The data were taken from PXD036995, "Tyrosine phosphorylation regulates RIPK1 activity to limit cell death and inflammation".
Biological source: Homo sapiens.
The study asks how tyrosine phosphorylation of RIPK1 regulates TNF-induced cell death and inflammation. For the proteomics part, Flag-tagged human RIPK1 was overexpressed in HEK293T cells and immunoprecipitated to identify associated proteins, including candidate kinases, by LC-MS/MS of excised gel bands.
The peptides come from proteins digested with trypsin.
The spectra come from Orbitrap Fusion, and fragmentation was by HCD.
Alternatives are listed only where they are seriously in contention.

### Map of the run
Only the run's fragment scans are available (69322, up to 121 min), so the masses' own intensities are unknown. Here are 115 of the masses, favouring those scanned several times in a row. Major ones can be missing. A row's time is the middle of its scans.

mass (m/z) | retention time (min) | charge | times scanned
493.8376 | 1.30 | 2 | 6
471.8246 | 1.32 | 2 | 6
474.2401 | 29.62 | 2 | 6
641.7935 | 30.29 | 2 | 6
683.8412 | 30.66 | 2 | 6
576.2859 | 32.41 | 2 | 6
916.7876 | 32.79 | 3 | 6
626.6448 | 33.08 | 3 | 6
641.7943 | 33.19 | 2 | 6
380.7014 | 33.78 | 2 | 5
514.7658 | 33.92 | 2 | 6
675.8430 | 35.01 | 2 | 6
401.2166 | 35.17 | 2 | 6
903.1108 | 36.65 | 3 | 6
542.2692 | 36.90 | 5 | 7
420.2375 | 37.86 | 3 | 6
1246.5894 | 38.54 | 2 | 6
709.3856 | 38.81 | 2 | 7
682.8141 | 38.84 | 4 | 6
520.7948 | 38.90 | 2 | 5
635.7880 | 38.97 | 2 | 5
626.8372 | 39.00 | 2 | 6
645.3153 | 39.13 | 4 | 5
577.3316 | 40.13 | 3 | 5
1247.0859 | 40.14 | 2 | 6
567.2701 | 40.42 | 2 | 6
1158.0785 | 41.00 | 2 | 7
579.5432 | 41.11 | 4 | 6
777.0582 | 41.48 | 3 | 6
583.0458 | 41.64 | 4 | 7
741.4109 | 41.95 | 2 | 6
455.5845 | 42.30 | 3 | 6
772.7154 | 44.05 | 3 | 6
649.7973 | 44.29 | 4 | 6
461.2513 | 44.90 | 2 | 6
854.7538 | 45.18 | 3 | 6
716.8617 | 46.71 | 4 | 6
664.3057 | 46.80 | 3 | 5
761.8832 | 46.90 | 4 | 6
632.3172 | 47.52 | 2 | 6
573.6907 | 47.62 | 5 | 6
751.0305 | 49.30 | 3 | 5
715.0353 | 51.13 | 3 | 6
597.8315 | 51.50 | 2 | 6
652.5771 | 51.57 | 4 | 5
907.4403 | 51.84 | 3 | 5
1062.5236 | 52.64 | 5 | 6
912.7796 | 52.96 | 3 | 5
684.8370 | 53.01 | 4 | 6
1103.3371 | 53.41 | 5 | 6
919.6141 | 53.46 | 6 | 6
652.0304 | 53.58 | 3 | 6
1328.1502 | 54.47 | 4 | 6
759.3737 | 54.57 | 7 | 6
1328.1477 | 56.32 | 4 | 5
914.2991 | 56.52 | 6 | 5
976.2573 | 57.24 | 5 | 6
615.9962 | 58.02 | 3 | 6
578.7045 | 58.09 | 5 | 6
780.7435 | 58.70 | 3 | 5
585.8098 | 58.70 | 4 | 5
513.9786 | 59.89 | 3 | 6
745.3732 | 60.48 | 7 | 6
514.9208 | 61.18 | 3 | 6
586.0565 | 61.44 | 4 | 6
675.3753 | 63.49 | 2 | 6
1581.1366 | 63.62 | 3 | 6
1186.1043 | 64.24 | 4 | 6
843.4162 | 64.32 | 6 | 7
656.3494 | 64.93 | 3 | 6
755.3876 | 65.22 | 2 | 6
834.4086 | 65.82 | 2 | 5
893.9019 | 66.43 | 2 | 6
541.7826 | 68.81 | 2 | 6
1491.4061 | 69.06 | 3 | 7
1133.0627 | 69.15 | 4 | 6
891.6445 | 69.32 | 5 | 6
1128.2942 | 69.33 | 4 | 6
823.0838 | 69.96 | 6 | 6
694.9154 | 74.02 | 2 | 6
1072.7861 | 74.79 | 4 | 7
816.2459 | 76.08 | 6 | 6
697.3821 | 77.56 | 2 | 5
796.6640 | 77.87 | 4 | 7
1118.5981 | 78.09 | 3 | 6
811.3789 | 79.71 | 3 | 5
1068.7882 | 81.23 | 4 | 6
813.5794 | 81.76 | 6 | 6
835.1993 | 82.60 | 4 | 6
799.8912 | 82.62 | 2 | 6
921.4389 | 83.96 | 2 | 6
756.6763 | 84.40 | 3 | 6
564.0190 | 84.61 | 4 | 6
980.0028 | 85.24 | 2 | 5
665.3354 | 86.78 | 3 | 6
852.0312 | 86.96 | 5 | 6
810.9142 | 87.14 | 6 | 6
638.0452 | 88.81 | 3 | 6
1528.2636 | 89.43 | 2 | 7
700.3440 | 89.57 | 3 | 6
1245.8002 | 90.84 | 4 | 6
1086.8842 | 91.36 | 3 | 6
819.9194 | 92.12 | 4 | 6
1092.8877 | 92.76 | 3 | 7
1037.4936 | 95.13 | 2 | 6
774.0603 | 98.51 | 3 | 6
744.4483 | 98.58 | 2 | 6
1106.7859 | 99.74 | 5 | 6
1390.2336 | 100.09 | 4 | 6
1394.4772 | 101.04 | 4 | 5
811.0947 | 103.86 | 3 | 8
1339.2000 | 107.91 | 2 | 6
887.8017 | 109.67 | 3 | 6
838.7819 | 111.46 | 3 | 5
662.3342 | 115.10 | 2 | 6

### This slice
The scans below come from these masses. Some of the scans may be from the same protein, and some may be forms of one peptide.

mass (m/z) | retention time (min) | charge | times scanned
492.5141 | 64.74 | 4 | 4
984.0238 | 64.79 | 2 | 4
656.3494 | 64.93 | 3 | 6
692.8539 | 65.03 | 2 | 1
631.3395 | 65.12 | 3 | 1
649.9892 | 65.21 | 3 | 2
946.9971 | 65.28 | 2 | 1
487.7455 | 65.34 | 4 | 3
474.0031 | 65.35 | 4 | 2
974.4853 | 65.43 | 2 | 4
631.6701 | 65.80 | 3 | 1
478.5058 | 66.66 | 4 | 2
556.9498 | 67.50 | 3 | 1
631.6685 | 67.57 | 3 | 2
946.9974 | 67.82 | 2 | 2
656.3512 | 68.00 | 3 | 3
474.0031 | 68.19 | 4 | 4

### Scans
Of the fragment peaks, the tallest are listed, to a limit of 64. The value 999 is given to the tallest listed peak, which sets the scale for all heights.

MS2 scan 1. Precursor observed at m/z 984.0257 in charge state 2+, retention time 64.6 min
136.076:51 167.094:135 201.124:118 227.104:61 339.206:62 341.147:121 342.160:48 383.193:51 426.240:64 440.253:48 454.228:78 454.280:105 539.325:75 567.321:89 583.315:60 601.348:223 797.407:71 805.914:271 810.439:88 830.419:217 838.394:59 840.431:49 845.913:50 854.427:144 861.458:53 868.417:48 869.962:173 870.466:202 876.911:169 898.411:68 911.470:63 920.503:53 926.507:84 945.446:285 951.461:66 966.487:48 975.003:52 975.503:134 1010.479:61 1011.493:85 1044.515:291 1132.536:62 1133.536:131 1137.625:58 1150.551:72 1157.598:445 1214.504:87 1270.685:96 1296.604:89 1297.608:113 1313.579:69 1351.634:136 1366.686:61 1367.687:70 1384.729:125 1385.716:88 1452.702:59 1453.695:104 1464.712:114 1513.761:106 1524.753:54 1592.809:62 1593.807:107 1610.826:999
Hits: {"DLKPENILVDNDFH(cam)IK": "fairly confident, 90%"}
From: Receptor-interacting serine/threonine-protein kinase 1 (RIPK1, Q13546)
Marked peaks:
mz,ion
454.280,y3
601.348,y4
830.419,y6
945.446,y7
1044.515,y8
1157.598,y9
1270.685,y10
1384.729,y11
1610.826,y13
805.914,y13++
869.962,y14++
926.507,y15++
583.315,b5
810.439,b7
1137.625,b10
1366.686,b12
1513.761,b13
854.427,b14++
1592.809,y13-H2O
1593.807,y13-NH3
797.407,y13-NH3++
861.458,y14-NH3++
339.206,b3-H2O
845.913,b14-NH3++
201.124,a2
975.503,precursor-NH3++
227.104,internal PE
341.147,internal PEN
342.160,internal FH(cam)
870.466,y14++ isotope
1367.687,b12 isotope

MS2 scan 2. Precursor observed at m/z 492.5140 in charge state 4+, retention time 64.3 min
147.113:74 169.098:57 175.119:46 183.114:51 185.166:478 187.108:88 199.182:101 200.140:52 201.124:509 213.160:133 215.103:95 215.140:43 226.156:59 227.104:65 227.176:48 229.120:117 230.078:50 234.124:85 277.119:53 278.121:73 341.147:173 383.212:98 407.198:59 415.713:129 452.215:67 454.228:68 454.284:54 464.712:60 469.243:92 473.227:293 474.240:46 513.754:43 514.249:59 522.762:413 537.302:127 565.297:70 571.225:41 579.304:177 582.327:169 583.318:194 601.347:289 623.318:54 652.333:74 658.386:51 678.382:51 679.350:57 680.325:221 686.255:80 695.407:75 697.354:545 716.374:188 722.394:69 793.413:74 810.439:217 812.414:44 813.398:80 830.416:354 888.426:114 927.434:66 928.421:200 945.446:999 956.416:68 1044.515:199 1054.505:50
The same neutral mass as scan 1, in a different charge state and at about the same time. Recurring here: scan 1's b7, y4, y6, y7 and y8.
Hits: {"DLKPENILVDNDFH(cam)IK": "leaning, 65%", "DLKPENILVDNDFHIK(cam)": "doubtful, 10%", "anything else": "doubtful, 25%"}
These differ only in where the modification sits.
From: Receptor-interacting serine/threonine-protein kinase 1 (RIPK1, Q13546), if the peptide is right
Marked peaks, assuming the first:
mz,ion
147.113,y1
601.347,y4
716.374,y5
830.416,y6
415.713,y6++
945.446,y7
473.227,y7++
1044.515,y8
522.762,y8++
579.304,y9++
229.120,b2
697.354,b6
810.439,b7
812.414,y6-H2O
813.398,y6-NH3
407.198,y6-NH3++
927.434,y7-H2O
928.421,y7-NH3
464.712,y7-NH3++
513.754,y8-H2O++
514.249,y8-NH3++
565.297,b5-H2O
679.350,b6-H2O
680.325,b6-NH3
793.413,b7-NH3
201.124,a2
185.166,internal LV-CO
187.108,internal VD-CO
199.182,internal IL-CO
213.160,internal LV
215.103,internal VD
226.156,internal KP
227.104,internal PE
227.176,internal IL
230.078,internal DN
341.147,internal PEN
454.228,internal PENI
469.243,internal KPEN
571.225,internal NDFH(cam)

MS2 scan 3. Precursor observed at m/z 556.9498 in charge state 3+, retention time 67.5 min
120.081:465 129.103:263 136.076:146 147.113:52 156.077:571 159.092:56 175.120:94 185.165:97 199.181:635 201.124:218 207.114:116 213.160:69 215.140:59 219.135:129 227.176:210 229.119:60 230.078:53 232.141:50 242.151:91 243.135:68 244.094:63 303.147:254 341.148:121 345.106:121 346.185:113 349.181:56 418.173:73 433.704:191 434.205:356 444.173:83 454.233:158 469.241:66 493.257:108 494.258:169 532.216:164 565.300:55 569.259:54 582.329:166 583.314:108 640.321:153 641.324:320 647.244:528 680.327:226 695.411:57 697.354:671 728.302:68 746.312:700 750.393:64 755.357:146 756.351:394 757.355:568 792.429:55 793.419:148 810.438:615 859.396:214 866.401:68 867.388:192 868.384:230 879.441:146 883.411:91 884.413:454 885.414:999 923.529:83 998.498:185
Relative to scan 1, the neutral mass is about 298.21 Da lighter. Recurring here: scan 1's b5 and b7. Moved by the same mass: scan 1's y4 to 303.147 (y2 here), y6 to 532.216 (y4 here), y7 to 647.244 (y5 here), y8 to 746.312 (y6 here), y9 to 859.396 (y7 here).
Hits: {"DLKPENILVDNDFH": "confident, 99%"}
From: Receptor-interacting serine/threonine-protein kinase 1 (RIPK1, Q13546)
Marked peaks:
mz,ion
156.077,y1
303.147,y2
418.173,y3
532.216,y4
647.244,y5
746.312,y6
859.396,y7
229.119,b2
583.314,b5
697.354,b6
349.181,b6++
810.438,b7
923.529,b8
728.302,y6-H2O
565.300,b5-H2O
680.327,b6-NH3
792.429,b7-H2O
793.419,b7-NH3
201.124,a2
341.148,internal PEN
345.106,internal DND
444.173,internal VDND
454.233,internal PENI
469.241,internal KPEN
120.081,Imm-F

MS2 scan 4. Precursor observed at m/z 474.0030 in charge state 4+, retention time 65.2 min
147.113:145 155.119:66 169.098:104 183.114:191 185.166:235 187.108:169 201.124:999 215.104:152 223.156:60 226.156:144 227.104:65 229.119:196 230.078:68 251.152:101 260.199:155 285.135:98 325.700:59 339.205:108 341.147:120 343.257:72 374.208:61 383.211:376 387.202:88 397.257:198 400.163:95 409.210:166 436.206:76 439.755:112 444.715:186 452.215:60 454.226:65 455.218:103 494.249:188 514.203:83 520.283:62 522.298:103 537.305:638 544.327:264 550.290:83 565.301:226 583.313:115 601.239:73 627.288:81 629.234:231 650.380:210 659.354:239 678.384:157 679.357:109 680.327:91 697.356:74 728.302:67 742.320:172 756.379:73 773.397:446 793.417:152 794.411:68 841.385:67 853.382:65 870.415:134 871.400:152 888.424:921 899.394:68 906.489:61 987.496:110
Hits: {"DLKPEN(-nh3)ILVDNDFHIK": "leaning, 65%", "anything else": "doubtful, 35%"}
From: Receptor-interacting serine/threonine-protein kinase 1 (RIPK1, Q13546), if the peptide is right
Marked peaks:
mz,ion
147.113,y1
260.199,y2
397.257,y3
544.327,y4
659.354,y5
773.397,y6
387.202,y6++
888.424,y7
444.715,y7++
987.496,y8
494.249,y8++
229.119,b2
583.313,b5
680.327,b6
793.417,b7
906.489,b8
870.415,y7-H2O
871.400,y7-NH3
436.206,y7-NH3++
339.205,b3-H2O
565.301,b5-H2O
201.124,a2
187.108,internal VD-CO
215.104,internal VD
223.156,internal HI-CO
226.156,internal KP
227.104,internal PE
230.078,internal DN
251.152,internal HI
285.135,internal FH
400.163,internal DFH
452.215,internal KPEN(-nh3)
514.203,internal NDFH
550.290,internal PEN(-nh3)IL

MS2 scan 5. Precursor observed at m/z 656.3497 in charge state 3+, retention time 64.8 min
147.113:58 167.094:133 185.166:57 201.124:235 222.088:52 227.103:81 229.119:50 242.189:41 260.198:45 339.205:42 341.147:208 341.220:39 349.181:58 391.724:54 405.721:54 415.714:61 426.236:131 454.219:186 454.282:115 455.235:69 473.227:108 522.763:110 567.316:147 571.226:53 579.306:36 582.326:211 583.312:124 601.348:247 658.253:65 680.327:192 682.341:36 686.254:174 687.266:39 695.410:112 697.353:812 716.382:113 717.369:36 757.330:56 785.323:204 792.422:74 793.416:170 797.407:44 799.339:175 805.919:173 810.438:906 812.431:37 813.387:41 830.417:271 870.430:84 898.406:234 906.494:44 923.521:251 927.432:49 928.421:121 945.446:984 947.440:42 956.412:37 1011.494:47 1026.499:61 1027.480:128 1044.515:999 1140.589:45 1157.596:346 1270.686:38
The same neutral mass as scan 1, in a different charge state and at about the same time. Shared peaks include that scan's y3, y4, y6, y7, y8, y9, y10 and y13++.
Hits: {"DLKPENILVDNDFH(cam)IK": "fairly confident, 90%"}
From: Receptor-interacting serine/threonine-protein kinase 1 (RIPK1, Q13546)
Marked peaks:
mz,ion
147.113,y1
260.198,y2
454.282,y3
601.348,y4
716.382,y5
830.417,y6
415.714,y6++
945.446,y7
473.227,y7++
1044.515,y8
522.763,y8++
1157.596,y9
579.306,y9++
1270.686,y10
805.919,y13++
229.119,b2
583.312,b5
697.353,b6
349.181,b6++
810.438,b7
405.721,b7++
923.521,b8
242.189,y2-H2O
813.387,y6-NH3
927.432,y7-H2O
928.421,y7-NH3
1026.499,y8-H2O
1027.480,y8-NH3
797.407,y13-NH3++
339.205,b3-H2O
680.327,b6-NH3
792.422,b7-H2O
793.416,b7-NH3
906.494,b8-NH3
201.124,a2
227.103,internal PE
341.147,internal PEN
341.220,internal NIL
567.316,internal PENIL
571.226,internal NDFH(cam)

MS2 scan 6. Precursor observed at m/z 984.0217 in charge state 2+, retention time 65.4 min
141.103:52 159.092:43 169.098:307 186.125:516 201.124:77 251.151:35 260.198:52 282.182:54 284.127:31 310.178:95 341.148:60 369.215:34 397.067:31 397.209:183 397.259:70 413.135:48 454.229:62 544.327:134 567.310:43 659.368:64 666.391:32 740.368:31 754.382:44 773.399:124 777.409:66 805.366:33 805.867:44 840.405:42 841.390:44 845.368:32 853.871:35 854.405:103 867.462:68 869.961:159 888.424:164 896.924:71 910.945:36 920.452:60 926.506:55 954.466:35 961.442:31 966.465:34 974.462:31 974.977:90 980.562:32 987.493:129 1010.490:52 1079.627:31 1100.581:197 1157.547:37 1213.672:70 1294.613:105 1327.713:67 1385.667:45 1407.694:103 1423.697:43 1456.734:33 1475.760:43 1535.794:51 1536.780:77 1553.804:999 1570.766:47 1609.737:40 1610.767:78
Hits: no peptide assigned

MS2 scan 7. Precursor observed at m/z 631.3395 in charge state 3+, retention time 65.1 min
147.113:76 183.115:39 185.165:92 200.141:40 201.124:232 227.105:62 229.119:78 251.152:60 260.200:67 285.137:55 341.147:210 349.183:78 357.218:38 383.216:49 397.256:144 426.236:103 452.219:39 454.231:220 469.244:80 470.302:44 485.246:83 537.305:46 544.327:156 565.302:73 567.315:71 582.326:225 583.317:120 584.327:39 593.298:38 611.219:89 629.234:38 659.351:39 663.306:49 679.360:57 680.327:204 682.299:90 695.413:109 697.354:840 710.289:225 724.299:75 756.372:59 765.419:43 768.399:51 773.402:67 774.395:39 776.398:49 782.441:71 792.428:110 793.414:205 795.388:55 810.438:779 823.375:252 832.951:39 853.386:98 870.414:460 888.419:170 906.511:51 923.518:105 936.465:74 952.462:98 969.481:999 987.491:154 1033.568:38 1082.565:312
Against scan 5, the neutral mass is about 75.03 Da lighter. Recurring here: that scan's b2, b5, b6, b6++, b7, b8, y1 and y2. Moved by the same mass, divided by the ion's charge: that scan's y7 to 870.414, y8 to 969.481, y8++ to 485.246, y9 to 1082.565, y13++ to 768.399.
Hits: {"DLKPENILVD(-h2o)NDFHIK": "fairly confident, 90%"}
From: Receptor-interacting serine/threonine-protein kinase 1 (RIPK1, Q13546)
Marked peaks:
mz,ion
147.113,y1
260.200,y2
397.256,y3
544.327,y4
659.351,y5
773.402,y6
870.414,y7
969.481,y8
485.246,y8++
1082.565,y9
768.399,y13++
229.119,b2
357.218,b3
583.317,b5
697.354,b6
349.183,b6++
810.438,b7
923.518,b8
756.372,y6-NH3
853.386,y7-NH3
952.462,y8-NH3
565.302,b5-H2O
680.327,b6-NH3
792.428,b7-H2O
793.414,b7-NH3
201.124,a2
782.441,a7
227.105,internal PE
251.152,internal HI
285.137,internal FH
341.147,internal PEN
454.231,internal PENI
469.244,internal KPEN
567.315,internal PENIL

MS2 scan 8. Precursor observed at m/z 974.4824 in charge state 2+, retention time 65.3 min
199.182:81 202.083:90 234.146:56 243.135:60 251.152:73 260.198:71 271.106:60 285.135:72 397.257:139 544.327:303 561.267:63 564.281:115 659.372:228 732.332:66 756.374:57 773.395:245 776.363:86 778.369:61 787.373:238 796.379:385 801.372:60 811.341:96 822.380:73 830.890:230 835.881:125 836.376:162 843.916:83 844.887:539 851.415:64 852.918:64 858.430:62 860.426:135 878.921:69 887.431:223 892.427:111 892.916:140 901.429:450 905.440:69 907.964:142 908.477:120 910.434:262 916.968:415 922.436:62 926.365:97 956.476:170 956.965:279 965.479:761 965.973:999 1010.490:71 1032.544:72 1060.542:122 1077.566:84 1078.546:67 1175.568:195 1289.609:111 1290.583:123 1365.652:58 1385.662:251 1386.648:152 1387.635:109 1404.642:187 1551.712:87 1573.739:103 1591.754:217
Relative to scan 5, the neutral mass is about 19.08 Da lighter. Recurring here: that scan's y2. Moved by the same mass, divided by the ion's charge: scan 5's y7 to 926.365, y13++ to 796.379.
Hits: {"DLKPENILVDNDFHIK with a calcium ion in place of two protons (+37.947 Da) (unlocalised)": "fairly confident, 90%"}
From: Receptor-interacting serine/threonine-protein kinase 1 (RIPK1, Q13546)
Marked peaks:
mz,ion
260.198,y2
397.257,y3
544.327,y4
773.395,y6
926.365,y7
1365.652,y11
1591.754,y13
796.379,y13++
860.426,y14++
916.968,y15++
1175.568,b10
1289.609,b11
1404.642,b12
1551.712,b13
776.363,b13++
844.887,b14++
901.429,b15++
756.374,y6-NH3
1573.739,y13-H2O
787.373,y13-H2O++
851.415,y14-H2O++
907.964,y15-H2O++
835.881,b14-H2O++
836.376,b14-NH3++
892.427,b15-H2O++
892.916,b15-NH3++
965.479,precursor-H2O++
965.973,precursor-NH3++
251.152,internal HI
285.135,internal FH

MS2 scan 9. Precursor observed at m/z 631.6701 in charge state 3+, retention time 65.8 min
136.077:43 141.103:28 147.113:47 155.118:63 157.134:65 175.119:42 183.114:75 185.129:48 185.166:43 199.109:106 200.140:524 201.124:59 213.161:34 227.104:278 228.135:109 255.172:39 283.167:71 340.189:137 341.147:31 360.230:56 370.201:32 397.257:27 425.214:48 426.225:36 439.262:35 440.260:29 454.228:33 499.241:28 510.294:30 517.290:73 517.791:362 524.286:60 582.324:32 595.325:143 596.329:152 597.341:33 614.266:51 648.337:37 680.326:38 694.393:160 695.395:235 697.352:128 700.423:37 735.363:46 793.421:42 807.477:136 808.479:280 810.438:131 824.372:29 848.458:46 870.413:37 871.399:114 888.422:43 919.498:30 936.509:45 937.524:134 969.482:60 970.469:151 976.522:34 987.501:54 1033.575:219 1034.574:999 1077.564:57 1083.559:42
Hits: none found

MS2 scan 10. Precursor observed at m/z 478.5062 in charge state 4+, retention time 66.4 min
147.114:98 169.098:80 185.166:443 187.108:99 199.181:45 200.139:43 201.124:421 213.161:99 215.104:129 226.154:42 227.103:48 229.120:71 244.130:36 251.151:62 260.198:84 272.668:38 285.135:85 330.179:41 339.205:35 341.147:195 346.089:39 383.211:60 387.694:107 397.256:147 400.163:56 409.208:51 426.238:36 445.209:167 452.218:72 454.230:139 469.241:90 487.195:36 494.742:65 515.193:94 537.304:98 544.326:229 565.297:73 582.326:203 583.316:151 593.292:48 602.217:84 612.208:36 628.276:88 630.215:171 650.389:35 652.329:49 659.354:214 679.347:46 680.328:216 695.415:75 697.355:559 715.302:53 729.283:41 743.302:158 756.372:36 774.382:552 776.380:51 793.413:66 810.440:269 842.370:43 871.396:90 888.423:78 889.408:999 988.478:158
Relative to scan 5, this peptide measures about 56.03 Da lighter. Shared peaks include that scan's b2, b5, b6, b7, y1 and y2. Shifted by that mass, divided by the ion's charge: that scan's y6 to 774.382, y6++ to 387.694, y7 to 889.408, y7++ to 445.209, y8 to 988.478.
Hits: {"DLKPENILVDN(deam)DFHIK": "confident, 99%"}
From: Receptor-interacting serine/threonine-protein kinase 1 (RIPK1, Q13546)
Marked peaks:
mz,ion
147.114,y1
260.198,y2
397.256,y3
544.326,y4
272.668,y4++
659.354,y5
330.179,y5++
774.382,y6
387.694,y6++
889.408,y7
445.209,y7++
988.478,y8
494.742,y8++
229.120,b2
583.316,b5
697.355,b6
810.440,b7
756.372,y6-H2O
871.396,y7-H2O
339.205,b3-H2O
565.297,b5-H2O
679.347,b6-H2O
680.328,b6-NH3
793.413,b7-NH3
201.124,a2
185.166,internal LV-CO
187.108,internal VD-CO
213.161,internal LV
215.104,internal VD
226.154,internal KP
227.103,internal PE
251.151,internal HI
285.135,internal FH
341.147,internal PEN
346.089,internal DN(deam)D
400.163,internal DFH
454.230,internal PENI
469.241,internal KPEN
515.193,internal N(deam)DFH

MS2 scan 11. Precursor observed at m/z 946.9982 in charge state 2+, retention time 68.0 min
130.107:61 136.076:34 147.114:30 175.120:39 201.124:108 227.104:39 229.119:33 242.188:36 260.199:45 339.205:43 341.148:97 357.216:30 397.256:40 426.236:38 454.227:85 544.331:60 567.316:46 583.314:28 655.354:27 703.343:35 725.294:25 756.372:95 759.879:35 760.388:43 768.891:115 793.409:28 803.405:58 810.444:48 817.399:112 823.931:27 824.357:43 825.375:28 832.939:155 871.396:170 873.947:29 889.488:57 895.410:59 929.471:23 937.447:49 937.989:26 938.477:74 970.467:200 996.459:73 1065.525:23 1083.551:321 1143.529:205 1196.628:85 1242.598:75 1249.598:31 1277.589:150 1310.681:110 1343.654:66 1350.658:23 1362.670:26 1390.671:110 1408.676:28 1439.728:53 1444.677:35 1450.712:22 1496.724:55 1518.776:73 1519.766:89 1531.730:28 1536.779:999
Compared with scan 5, this peptide measures about 74.05 Da lighter. Shared peaks include that scan's b2, b5, b7, y1 and y2. Shifted by that mass: that scan's y6 to 756.372, y7 to 871.396, y8 to 970.467, y9 to 1083.551, y10 to 1196.628.
Hits: {"DLKPENILVDN(-nh3)DFHIK": "leaning, 75%", "anything else": "doubtful, 25%"}
From: Receptor-interacting serine/threonine-protein kinase 1 (RIPK1, Q13546), if the peptide is right
Marked peaks:
mz,ion
147.114,y1
260.199,y2
397.256,y3
544.331,y4
756.372,y6
871.396,y7
970.467,y8
1083.551,y9
1196.628,y10
1310.681,y11
1439.728,y12
1536.779,y13
768.891,y13++
832.939,y14++
889.488,y15++
229.119,b2
357.216,b3
583.314,b5
810.444,b7
1496.724,b13
817.399,b14++
873.947,b15++
242.188,y2-H2O
1065.525,y9-H2O
1518.776,y13-H2O
1519.766,y13-NH3
759.879,y13-H2O++
760.388,y13-NH3++
823.931,y14-H2O++
339.205,b3-H2O
793.409,b7-NH3
201.124,a2
937.989,precursor-H2O++
938.477,precursor-NH3++
227.104,internal PE
341.148,internal PEN
567.316,internal PENIL

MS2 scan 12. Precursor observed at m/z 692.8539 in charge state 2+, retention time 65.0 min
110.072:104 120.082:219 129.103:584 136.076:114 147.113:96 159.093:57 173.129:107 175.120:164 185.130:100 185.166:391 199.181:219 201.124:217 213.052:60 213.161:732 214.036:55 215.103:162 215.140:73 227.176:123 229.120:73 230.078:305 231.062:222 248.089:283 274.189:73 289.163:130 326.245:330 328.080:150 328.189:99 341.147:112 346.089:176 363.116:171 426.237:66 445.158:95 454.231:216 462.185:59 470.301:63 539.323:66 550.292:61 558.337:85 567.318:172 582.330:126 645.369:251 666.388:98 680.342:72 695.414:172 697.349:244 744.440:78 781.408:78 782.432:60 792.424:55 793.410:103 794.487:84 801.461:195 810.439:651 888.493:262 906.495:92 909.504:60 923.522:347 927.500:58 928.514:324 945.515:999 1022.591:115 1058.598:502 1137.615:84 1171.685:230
Against scan 3, this peptide measures about 284.13 Da lighter. Shared peaks include scan 3's b2, b6, b7 and b8. Moved by the same mass: scan 3's y4 to 248.089 (y2 here), y5 to 363.116 (y3 here), y6 to 462.185 (y4 here).
Hits: {"DLKPENILVDND": "confident, 99%"}
From: Receptor-interacting serine/threonine-protein kinase 1 (RIPK1, Q13546)
Marked peaks:
mz,ion
248.089,y2
363.116,y3
462.185,y4
229.120,b2
697.349,b6
810.439,b7
923.522,b8
1022.591,b9
1137.615,b10
230.078,y2-H2O
231.062,y2-NH3
346.089,y3-NH3
445.158,y4-NH3
792.424,b7-H2O
793.410,b7-NH3
906.495,b8-NH3
201.124,a2
326.245,internal ILV
328.189,internal LVD
341.147,internal PEN
454.231,internal PENI
567.318,internal PENIL
666.388,internal PENILV

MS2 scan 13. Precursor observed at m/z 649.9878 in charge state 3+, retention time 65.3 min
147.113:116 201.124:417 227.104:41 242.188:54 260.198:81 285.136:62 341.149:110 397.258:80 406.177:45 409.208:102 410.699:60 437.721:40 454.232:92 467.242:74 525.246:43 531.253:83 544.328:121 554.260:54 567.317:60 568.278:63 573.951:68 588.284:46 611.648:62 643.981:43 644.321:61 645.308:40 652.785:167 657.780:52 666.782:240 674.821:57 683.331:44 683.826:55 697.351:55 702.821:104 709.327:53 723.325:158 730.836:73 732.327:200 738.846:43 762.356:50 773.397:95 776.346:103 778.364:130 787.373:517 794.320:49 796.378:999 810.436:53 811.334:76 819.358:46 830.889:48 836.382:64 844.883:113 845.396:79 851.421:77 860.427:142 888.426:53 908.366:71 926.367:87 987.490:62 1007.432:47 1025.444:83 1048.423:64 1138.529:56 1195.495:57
The same neutral mass as scan 8, in a different charge state and at about the same time. Recurring here: scan 8's b14++, y2, y3, y4, y6, y7, y13++ and y14++.
Hits: {"DLKPENILVDNDFHIK with a calcium ion in place of two protons (+37.947 Da) (unlocalised)": "fairly confident, 90%"}
From: Receptor-interacting serine/threonine-protein kinase 1 (RIPK1, Q13546)
Marked peaks:
mz,ion
147.113,y1
260.198,y2
397.258,y3
544.328,y4
773.397,y6
926.367,y7
1025.444,y8
1138.529,y9
683.331,y11++
796.378,y13++
531.253,y13+++
860.427,y14++
573.951,y14+++
611.648,y15+++
697.351,b6
810.436,b7
588.284,b10++
645.308,b11++
702.821,b12++
776.346,b13++
844.883,b14++
242.188,y2-H2O
908.366,y7-H2O
1007.432,y8-H2O
674.821,y11-NH3++
738.846,y12-H2O++
787.373,y13-H2O++
851.421,y14-H2O++
836.382,b14-NH3++
201.124,a2
643.981,precursor-H2O+++
644.321,precursor-NH3+++
227.104,internal PE
285.136,internal FH
341.149,internal PEN
454.232,internal PENI
567.317,internal PENIL

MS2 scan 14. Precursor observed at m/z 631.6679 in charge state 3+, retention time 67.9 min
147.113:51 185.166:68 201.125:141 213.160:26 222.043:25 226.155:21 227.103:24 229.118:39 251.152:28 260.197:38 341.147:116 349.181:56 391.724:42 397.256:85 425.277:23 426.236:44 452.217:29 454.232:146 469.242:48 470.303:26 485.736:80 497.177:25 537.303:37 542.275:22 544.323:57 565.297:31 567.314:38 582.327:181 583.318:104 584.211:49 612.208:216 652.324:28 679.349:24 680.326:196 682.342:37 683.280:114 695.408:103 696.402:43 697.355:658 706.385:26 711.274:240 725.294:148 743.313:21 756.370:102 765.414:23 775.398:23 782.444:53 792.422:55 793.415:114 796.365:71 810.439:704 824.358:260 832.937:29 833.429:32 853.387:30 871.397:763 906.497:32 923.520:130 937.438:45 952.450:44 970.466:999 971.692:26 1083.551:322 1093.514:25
Against scan 5, this peptide measures about 74.05 Da lighter. Recurring here: that scan's b2, b6, b6++, b7, b8, y1 and y2. Shifted by that mass, divided by the ion's charge: scan 5's y6 to 756.370, y7 to 871.397, y8 to 970.466, y8++ to 485.736, y9 to 1083.551.
Hits: {"DLKPENILVDN(-nh3)DFHIK": "leaning, 75%", "anything else": "doubtful, 25%"}
From: Receptor-interacting serine/threonine-protein kinase 1 (RIPK1, Q13546), if the peptide is right
Marked peaks:
mz,ion
147.113,y1
260.197,y2
397.256,y3
544.323,y4
756.370,y6
871.397,y7
970.466,y8
485.736,y8++
1083.551,y9
542.275,y9++
832.937,y14++
229.118,b2
697.355,b6
349.181,b6++
810.439,b7
923.520,b8
853.387,y7-H2O
952.450,y8-H2O
565.297,b5-H2O
679.349,b6-H2O
680.326,b6-NH3
792.422,b7-H2O
793.415,b7-NH3
906.497,b8-NH3
201.125,a2
782.444,a7
185.166,internal LV-CO
213.160,internal LV
226.155,internal KP
227.103,internal PE
251.152,internal HI
341.147,internal PEN
454.232,internal PENI
469.242,internal KPEN
497.177,internal N(-nh3)DFH
567.314,internal PENIL

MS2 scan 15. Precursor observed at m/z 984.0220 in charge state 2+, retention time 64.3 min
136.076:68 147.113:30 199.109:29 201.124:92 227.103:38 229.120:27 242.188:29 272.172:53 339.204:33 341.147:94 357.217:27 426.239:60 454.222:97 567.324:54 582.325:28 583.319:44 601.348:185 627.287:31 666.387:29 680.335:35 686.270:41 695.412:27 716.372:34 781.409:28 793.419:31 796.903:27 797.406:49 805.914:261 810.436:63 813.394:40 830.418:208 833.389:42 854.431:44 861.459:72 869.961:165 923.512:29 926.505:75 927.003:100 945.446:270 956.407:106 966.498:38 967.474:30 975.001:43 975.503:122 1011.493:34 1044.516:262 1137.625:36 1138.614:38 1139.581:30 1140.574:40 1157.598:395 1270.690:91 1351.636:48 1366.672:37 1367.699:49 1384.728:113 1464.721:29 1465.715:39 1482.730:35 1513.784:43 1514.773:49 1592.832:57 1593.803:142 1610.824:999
The same neutral mass as scan 5, in a different charge state and at about the same time. The peaks in common include that scan's y4, y5, y6, y7, y8, y9, y10 and y13++.
Hits: {"DLKPENILVDNDFH(cam)IK": "leaning, 75%", "anything else": "doubtful, 25%"}
From: Receptor-interacting serine/threonine-protein kinase 1 (RIPK1, Q13546), if the peptide is right
Marked peaks:
mz,ion
147.113,y1
601.348,y4
716.372,y5
830.418,y6
945.446,y7
1044.516,y8
1157.598,y9
1270.690,y10
1384.728,y11
1610.824,y13
805.914,y13++
869.961,y14++
926.505,y15++
229.120,b2
357.217,b3
583.319,b5
810.436,b7
923.512,b8
1137.625,b10
854.431,b14++
242.188,y2-H2O
813.394,y6-NH3
1139.581,y9-H2O
1140.574,y9-NH3
1367.699,y11-NH3
1592.832,y13-H2O
1593.803,y13-NH3
796.903,y13-H2O++
797.406,y13-NH3++
861.459,y14-NH3++
339.204,b3-H2O
680.335,b6-NH3
793.419,b7-NH3
201.124,a2
975.503,precursor-NH3++
199.109,internal PE-CO
227.103,internal PE
341.147,internal PEN
666.387,internal PENILV
927.003,y15++ isotope

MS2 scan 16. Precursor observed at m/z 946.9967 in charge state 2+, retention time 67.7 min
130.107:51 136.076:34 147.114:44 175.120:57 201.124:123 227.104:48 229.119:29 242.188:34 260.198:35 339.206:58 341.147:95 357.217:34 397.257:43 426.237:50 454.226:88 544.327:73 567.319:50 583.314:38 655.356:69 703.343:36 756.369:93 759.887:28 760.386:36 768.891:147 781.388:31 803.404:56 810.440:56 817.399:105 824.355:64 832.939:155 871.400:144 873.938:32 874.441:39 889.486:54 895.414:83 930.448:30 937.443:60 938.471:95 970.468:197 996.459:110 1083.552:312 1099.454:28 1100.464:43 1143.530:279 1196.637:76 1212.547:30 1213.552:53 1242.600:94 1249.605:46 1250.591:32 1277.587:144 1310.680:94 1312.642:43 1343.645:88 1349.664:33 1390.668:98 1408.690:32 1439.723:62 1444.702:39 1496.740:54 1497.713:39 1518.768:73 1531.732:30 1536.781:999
Against scan 5, this peptide measures about 74.05 Da lighter. Shared peaks include scan 5's b2, b5, b7, y1 and y2. Shifted by that mass: that scan's y6 to 756.369, y7 to 871.400, y8 to 970.468, y9 to 1083.552, y10 to 1196.637.
Hits: {"DLKPENILVDN(-nh3)DFHIK": "leaning, 75%", "anything else": "doubtful, 25%"}
From: Receptor-interacting serine/threonine-protein kinase 1 (RIPK1, Q13546), if the peptide is right
Marked peaks:
mz,ion
147.114,y1
260.198,y2
397.257,y3
544.327,y4
756.369,y6
871.400,y7
970.468,y8
1083.552,y9
1196.637,y10
1310.680,y11
1439.723,y12
1536.781,y13
768.891,y13++
832.939,y14++
889.486,y15++
229.119,b2
357.217,b3
583.314,b5
810.440,b7
1349.664,b12
1496.740,b13
817.399,b14++
873.938,b15++
242.188,y2-H2O
1518.768,y13-H2O
759.887,y13-H2O++
760.386,y13-NH3++
339.206,b3-H2O
201.124,a2
227.104,internal PE
341.147,internal PEN
567.319,internal PENIL
874.441,b15++ isotope

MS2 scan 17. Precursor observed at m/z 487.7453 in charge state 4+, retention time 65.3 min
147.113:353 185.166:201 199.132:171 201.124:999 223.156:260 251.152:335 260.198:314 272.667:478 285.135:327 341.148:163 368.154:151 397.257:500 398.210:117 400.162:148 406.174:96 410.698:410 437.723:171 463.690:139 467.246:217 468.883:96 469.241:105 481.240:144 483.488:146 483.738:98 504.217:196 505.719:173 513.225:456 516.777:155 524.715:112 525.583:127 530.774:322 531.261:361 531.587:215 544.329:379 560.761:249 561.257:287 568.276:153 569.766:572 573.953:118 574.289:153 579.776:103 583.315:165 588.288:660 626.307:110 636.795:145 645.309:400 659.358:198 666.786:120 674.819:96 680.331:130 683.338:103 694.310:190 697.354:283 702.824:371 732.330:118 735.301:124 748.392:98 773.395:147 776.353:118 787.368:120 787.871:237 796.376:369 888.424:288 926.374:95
Same neutral mass as scan 8, in a different charge state and at about the same time. Shared peaks include that scan's b13++, y2, y3, y4, y6, y7 and y13++.
Hits: {"DLKPENILVDNDFHIK plus a calcium ion in place of two protons (+37.947 Da), site not determined": "fairly confident, 90%"}
From: Receptor-interacting serine/threonine-protein kinase 1 (RIPK1, Q13546)
Marked peaks:
mz,ion
147.113,y1
260.198,y2
397.257,y3
199.132,y3++
544.329,y4
272.667,y4++
659.358,y5
773.395,y6
926.374,y7
463.690,y7++
513.225,y8++
569.766,y9++
626.307,y10++
683.338,y11++
796.376,y13++
531.261,y13+++
573.953,y14+++
583.315,b5
697.354,b6
588.288,b10++
645.309,b11++
702.824,b12++
776.353,b13++
504.217,y8-H2O++
560.761,y9-H2O++
561.257,y9-NH3++
674.819,y11-NH3++
787.368,y13-H2O++
787.871,y13-NH3++
680.331,b6-NH3
579.776,b10-NH3++
636.795,b11-NH3++
694.310,b12-NH3++
201.124,a2
483.488,precursor-NH3++++
223.156,internal HI-CO
251.152,internal HI
285.135,internal FH
341.148,internal PEN
400.162,internal DFH
469.241,internal KPEN
483.738,precursor-NH3++++ isotope
574.289,y14+++ isotope

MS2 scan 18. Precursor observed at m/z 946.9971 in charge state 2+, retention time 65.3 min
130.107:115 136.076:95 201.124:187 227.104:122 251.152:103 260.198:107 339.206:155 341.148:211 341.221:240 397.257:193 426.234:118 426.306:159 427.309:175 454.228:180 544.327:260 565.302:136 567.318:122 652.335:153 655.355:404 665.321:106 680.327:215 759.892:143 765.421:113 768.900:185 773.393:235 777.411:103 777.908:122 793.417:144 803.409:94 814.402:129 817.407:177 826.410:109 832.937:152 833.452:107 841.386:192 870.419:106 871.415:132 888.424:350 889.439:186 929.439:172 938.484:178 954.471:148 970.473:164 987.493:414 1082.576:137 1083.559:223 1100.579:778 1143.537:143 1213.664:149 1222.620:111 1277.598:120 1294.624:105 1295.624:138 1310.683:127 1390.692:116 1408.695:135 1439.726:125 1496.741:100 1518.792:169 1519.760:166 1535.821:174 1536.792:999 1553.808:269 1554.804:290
Hits: no reliable match

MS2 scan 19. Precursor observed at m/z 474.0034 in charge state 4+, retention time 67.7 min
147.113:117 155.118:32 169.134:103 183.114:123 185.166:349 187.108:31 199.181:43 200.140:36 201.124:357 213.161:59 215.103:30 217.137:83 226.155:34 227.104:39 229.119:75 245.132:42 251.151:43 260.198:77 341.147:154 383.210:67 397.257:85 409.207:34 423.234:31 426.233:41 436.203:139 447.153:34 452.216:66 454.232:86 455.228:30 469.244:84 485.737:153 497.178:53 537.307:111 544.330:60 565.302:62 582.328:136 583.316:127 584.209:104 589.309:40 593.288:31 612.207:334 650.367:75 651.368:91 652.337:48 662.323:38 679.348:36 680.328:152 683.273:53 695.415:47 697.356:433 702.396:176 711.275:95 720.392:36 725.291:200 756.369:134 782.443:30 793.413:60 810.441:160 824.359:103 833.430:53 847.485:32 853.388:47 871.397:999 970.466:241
Against scan 5, this peptide measures about 74.04 Da lighter. The peaks in common include scan 5's b2, b5, b6, b7, y1 and y2. Shifted by that mass, divided by the ion's charge: that scan's y6 to 756.369, y7 to 871.397, y7++ to 436.203, y8 to 970.466, y8++ to 485.737.
Hits: {"DLKPENILVDN(-nh3)DFHIK": "leaning, 75%", "anything else": "doubtful, 25%"}
From: Receptor-interacting serine/threonine-protein kinase 1 (RIPK1, Q13546), if the peptide is right
Marked peaks:
mz,ion
147.113,y1
260.198,y2
397.257,y3
544.330,y4
756.369,y6
871.397,y7
436.203,y7++
970.466,y8
485.737,y8++
229.119,b2
583.316,b5
697.356,b6
810.441,b7
853.388,y7-H2O
565.302,b5-H2O
679.348,b6-H2O
680.328,b6-NH3
793.413,b7-NH3
201.124,a2
782.443,a7
185.166,internal LV-CO
187.108,internal VD-CO
213.161,internal LV
215.103,internal VD
226.155,internal KP
227.104,internal PE
251.151,internal HI
341.147,internal PEN
454.232,internal PENI
469.244,internal KPEN
497.178,internal N(-nh3)DFH

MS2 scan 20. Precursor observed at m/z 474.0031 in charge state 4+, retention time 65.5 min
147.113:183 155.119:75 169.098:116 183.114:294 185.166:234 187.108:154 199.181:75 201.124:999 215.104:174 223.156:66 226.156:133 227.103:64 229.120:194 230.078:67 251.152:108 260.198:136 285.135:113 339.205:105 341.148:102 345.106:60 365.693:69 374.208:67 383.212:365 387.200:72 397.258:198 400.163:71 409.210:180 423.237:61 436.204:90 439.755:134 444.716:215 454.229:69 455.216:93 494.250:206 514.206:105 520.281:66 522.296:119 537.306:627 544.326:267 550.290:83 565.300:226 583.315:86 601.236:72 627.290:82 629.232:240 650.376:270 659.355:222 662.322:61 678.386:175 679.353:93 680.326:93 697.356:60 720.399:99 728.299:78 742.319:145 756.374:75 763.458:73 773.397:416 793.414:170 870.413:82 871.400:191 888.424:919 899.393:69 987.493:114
Against scan 5, the neutral mass is about 74.04 Da lighter. The peaks in common include scan 5's b2, b5, y1 and y2.
Hits: {"DLKPEN(-nh3)ILVDNDFHIK": "leaning, 70%", "anything else": "doubtful, 30%"}
From: Receptor-interacting serine/threonine-protein kinase 1 (RIPK1, Q13546), if the peptide is right
Marked peaks:
mz,ion
147.113,y1
260.198,y2
397.258,y3
544.326,y4
659.355,y5
773.397,y6
387.200,y6++
888.424,y7
444.716,y7++
987.493,y8
494.250,y8++
229.120,b2
583.315,b5
680.326,b6
793.414,b7
756.374,y6-NH3
870.413,y7-H2O
871.400,y7-NH3
436.204,y7-NH3++
339.205,b3-H2O
565.300,b5-H2O
662.322,b6-H2O
201.124,a2
187.108,internal VD-CO
215.104,internal VD
223.156,internal HI-CO
226.156,internal KP
227.103,internal PE
230.078,internal DN
251.152,internal HI
285.135,internal FH
345.106,internal DND
400.163,internal DFH
514.206,internal NDFH
550.290,internal PEN(-nh3)IL

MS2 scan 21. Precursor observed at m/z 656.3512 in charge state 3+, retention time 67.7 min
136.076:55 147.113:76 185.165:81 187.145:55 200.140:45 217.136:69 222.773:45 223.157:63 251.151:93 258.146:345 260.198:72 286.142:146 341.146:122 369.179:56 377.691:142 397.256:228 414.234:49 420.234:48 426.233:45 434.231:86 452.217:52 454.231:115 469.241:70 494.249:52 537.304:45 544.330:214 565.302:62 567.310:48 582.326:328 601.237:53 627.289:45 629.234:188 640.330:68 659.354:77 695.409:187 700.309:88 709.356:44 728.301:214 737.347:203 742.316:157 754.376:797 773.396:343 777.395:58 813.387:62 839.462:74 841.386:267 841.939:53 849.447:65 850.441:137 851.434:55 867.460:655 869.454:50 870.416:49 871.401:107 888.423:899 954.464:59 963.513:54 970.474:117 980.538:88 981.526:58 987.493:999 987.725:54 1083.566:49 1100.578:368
Against scan 17, the neutral mass is about 19.08 Da heavier. Recurring here: scan 17's y1, y2, y3, y4, y5 and y6.
Hits: {"(cam)-DLKPENILVDNDFHIK": "tentative, 55%", "D(cam)LKPENILVDNDFHIK": "doubtful, 10%", "DLK(cam)PENILVDNDFHIK": "doubtful, 5%", "anything else": "doubtful, 30%"}
These differ only in where the modification sits.
From: Receptor-interacting serine/threonine-protein kinase 1 (RIPK1, Q13546), if the peptide is right
Marked peaks, assuming the first:
mz,ion
147.113,y1
260.198,y2
397.256,y3
544.330,y4
659.354,y5
773.396,y6
888.423,y7
987.493,y8
494.249,y8++
1100.578,y9
777.395,y13++
286.142,b2
414.234,b3
640.330,b5
754.376,b6
377.691,b6++
867.460,b7
434.231,b7++
980.538,b8
870.416,y7-H2O
871.401,y7-NH3
970.474,y8-NH3
737.347,b6-NH3
369.179,b6-NH3++
849.447,b7-H2O
850.441,b7-NH3
963.513,b8-NH3
258.146,a2
839.462,a7
223.157,internal HI-CO
251.151,internal HI
341.146,internal PEN
454.231,internal PENI
469.241,internal KPEN

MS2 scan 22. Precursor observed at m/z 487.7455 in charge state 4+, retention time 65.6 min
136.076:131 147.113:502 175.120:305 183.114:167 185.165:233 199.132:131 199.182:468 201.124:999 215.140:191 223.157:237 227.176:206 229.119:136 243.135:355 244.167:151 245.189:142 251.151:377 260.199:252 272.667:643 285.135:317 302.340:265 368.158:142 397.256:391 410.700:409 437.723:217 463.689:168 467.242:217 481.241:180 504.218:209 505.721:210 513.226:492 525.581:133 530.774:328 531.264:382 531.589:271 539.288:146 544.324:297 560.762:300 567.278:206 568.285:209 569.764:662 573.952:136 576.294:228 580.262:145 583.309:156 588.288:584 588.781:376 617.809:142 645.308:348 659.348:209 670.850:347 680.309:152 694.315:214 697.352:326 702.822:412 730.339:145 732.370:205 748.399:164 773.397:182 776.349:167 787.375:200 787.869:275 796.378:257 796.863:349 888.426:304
Same precursor as scan 17 and at about the same time. Shared peaks include that scan's y4++, y5, y6, y7++, y8++, y9++, y13++ and y14+++.
Hits: {"DLKPENILVDNDFHIK + a calcium ion in place of two protons (+37.947 Da) (site open)": "fairly confident, 90%"}
From: Receptor-interacting serine/threonine-protein kinase 1 (RIPK1, Q13546)
Marked peaks:
mz,ion
147.113,y1
260.199,y2
397.256,y3
199.132,y3++
544.324,y4
272.667,y4++
659.348,y5
773.397,y6
463.689,y7++
513.226,y8++
569.764,y9++
796.378,y13++
573.952,y14+++
229.119,b2
583.309,b5
697.352,b6
588.288,b10++
645.308,b11++
702.822,b12++
776.349,b13++
504.218,y8-H2O++
560.762,y9-H2O++
787.375,y13-H2O++
787.869,y13-NH3++
694.315,b12-NH3++
201.124,a2
199.182,internal IL-CO
223.157,internal HI-CO
227.176,internal IL
251.151,internal HI
285.135,internal FH

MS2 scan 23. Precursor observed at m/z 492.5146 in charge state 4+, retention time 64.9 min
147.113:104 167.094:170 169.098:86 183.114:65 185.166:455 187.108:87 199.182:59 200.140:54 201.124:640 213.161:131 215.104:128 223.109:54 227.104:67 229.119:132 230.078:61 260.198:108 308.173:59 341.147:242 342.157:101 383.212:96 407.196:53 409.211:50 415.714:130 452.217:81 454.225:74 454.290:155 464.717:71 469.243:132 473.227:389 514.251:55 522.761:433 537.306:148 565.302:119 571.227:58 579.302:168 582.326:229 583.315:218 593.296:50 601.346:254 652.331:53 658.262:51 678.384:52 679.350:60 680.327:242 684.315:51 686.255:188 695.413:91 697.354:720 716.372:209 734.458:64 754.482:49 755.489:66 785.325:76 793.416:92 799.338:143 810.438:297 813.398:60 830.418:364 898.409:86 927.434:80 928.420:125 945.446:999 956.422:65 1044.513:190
The same neutral mass as scan 5, at another charge and at about the same time. Shared peaks include scan 5's y5, y6, y6++, y7, y7++, y8, y8++ and y9++.
Hits: {"DLKPENILVDNDFH(cam)IK": "leaning, 70%", "anything else": "doubtful, 30%"}
From: Receptor-interacting serine/threonine-protein kinase 1 (RIPK1, Q13546), if the peptide is right
Marked peaks:
mz,ion
147.113,y1
260.198,y2
601.346,y4
716.372,y5
830.418,y6
415.714,y6++
945.446,y7
473.227,y7++
1044.513,y8
522.761,y8++
579.302,y9++
229.119,b2
583.315,b5
697.354,b6
810.438,b7
813.398,y6-NH3
407.196,y6-NH3++
927.434,y7-H2O
928.420,y7-NH3
464.717,y7-NH3++
514.251,y8-NH3++
565.302,b5-H2O
679.350,b6-H2O
680.327,b6-NH3
793.416,b7-NH3
201.124,a2
185.166,internal LV-CO
187.108,internal VD-CO
213.161,internal LV
215.104,internal VD
227.104,internal PE
230.078,internal DN
308.173,internal H(cam)I
341.147,internal PEN
342.157,internal FH(cam)
469.243,internal KPEN
571.227,internal NDFH(cam)

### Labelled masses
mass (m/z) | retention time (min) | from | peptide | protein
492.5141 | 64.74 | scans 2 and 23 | DLKPENILVDNDFH(cam)IK (uncertain) | RIPK1, if the peptide is right
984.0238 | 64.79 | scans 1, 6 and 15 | DLKPENILVDNDFH(cam)IK | RIPK1
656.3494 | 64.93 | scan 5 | DLKPENILVDNDFH(cam)IK | RIPK1
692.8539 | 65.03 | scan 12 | DLKPENILVDND | RIPK1
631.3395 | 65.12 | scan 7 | DLKPENILVD(-h2o)NDFHIK | RIPK1
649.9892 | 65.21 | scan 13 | DLKPENILVDNDFHIK plus a calcium ion in place of two protons (+37.947 Da), site not determined | RIPK1
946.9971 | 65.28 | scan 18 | unassigned | -
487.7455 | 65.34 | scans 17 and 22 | DLKPENILVDNDFHIK plus a calcium ion in place of two protons (+37.947 Da), site not determined | RIPK1
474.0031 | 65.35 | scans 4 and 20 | DLKPEN(-nh3)ILVDNDFHIK (uncertain) | RIPK1, if the peptide is right
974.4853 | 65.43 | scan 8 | DLKPENILVDNDFHIK with a calcium ion in place of two protons (+37.947 Da) (unlocalised) | RIPK1
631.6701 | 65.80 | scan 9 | unassigned | -
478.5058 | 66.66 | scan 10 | DLKPENILVDN(deam)DFHIK | RIPK1
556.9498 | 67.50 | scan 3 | DLKPENILVDNDFH | RIPK1
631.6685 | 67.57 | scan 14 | DLKPENILVDN(-nh3)DFHIK (uncertain) | RIPK1, if the peptide is right
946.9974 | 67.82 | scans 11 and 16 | DLKPENILVDN(-nh3)DFHIK (uncertain) | RIPK1, if the peptide is right
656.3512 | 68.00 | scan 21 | (cam)-DLKPENILVDNDFHIK (uncertain) | RIPK1, if the peptide is right
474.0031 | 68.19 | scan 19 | DLKPENILVDN(-nh3)DFHIK (uncertain) | RIPK1, if the peptide is right

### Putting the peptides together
- Scans 1, 3, 5, 7, 8, 10, 12, 13, 17 and 22: 3 peptides of Receptor-interacting serine/threonine-protein kinase 1 (RIPK1, Q13546). These scans cover residues 138-153 of its 671 residues. Scans 2, 4, 11, 14, 15, 16, 19, 20, 21 and 23 may belong here too.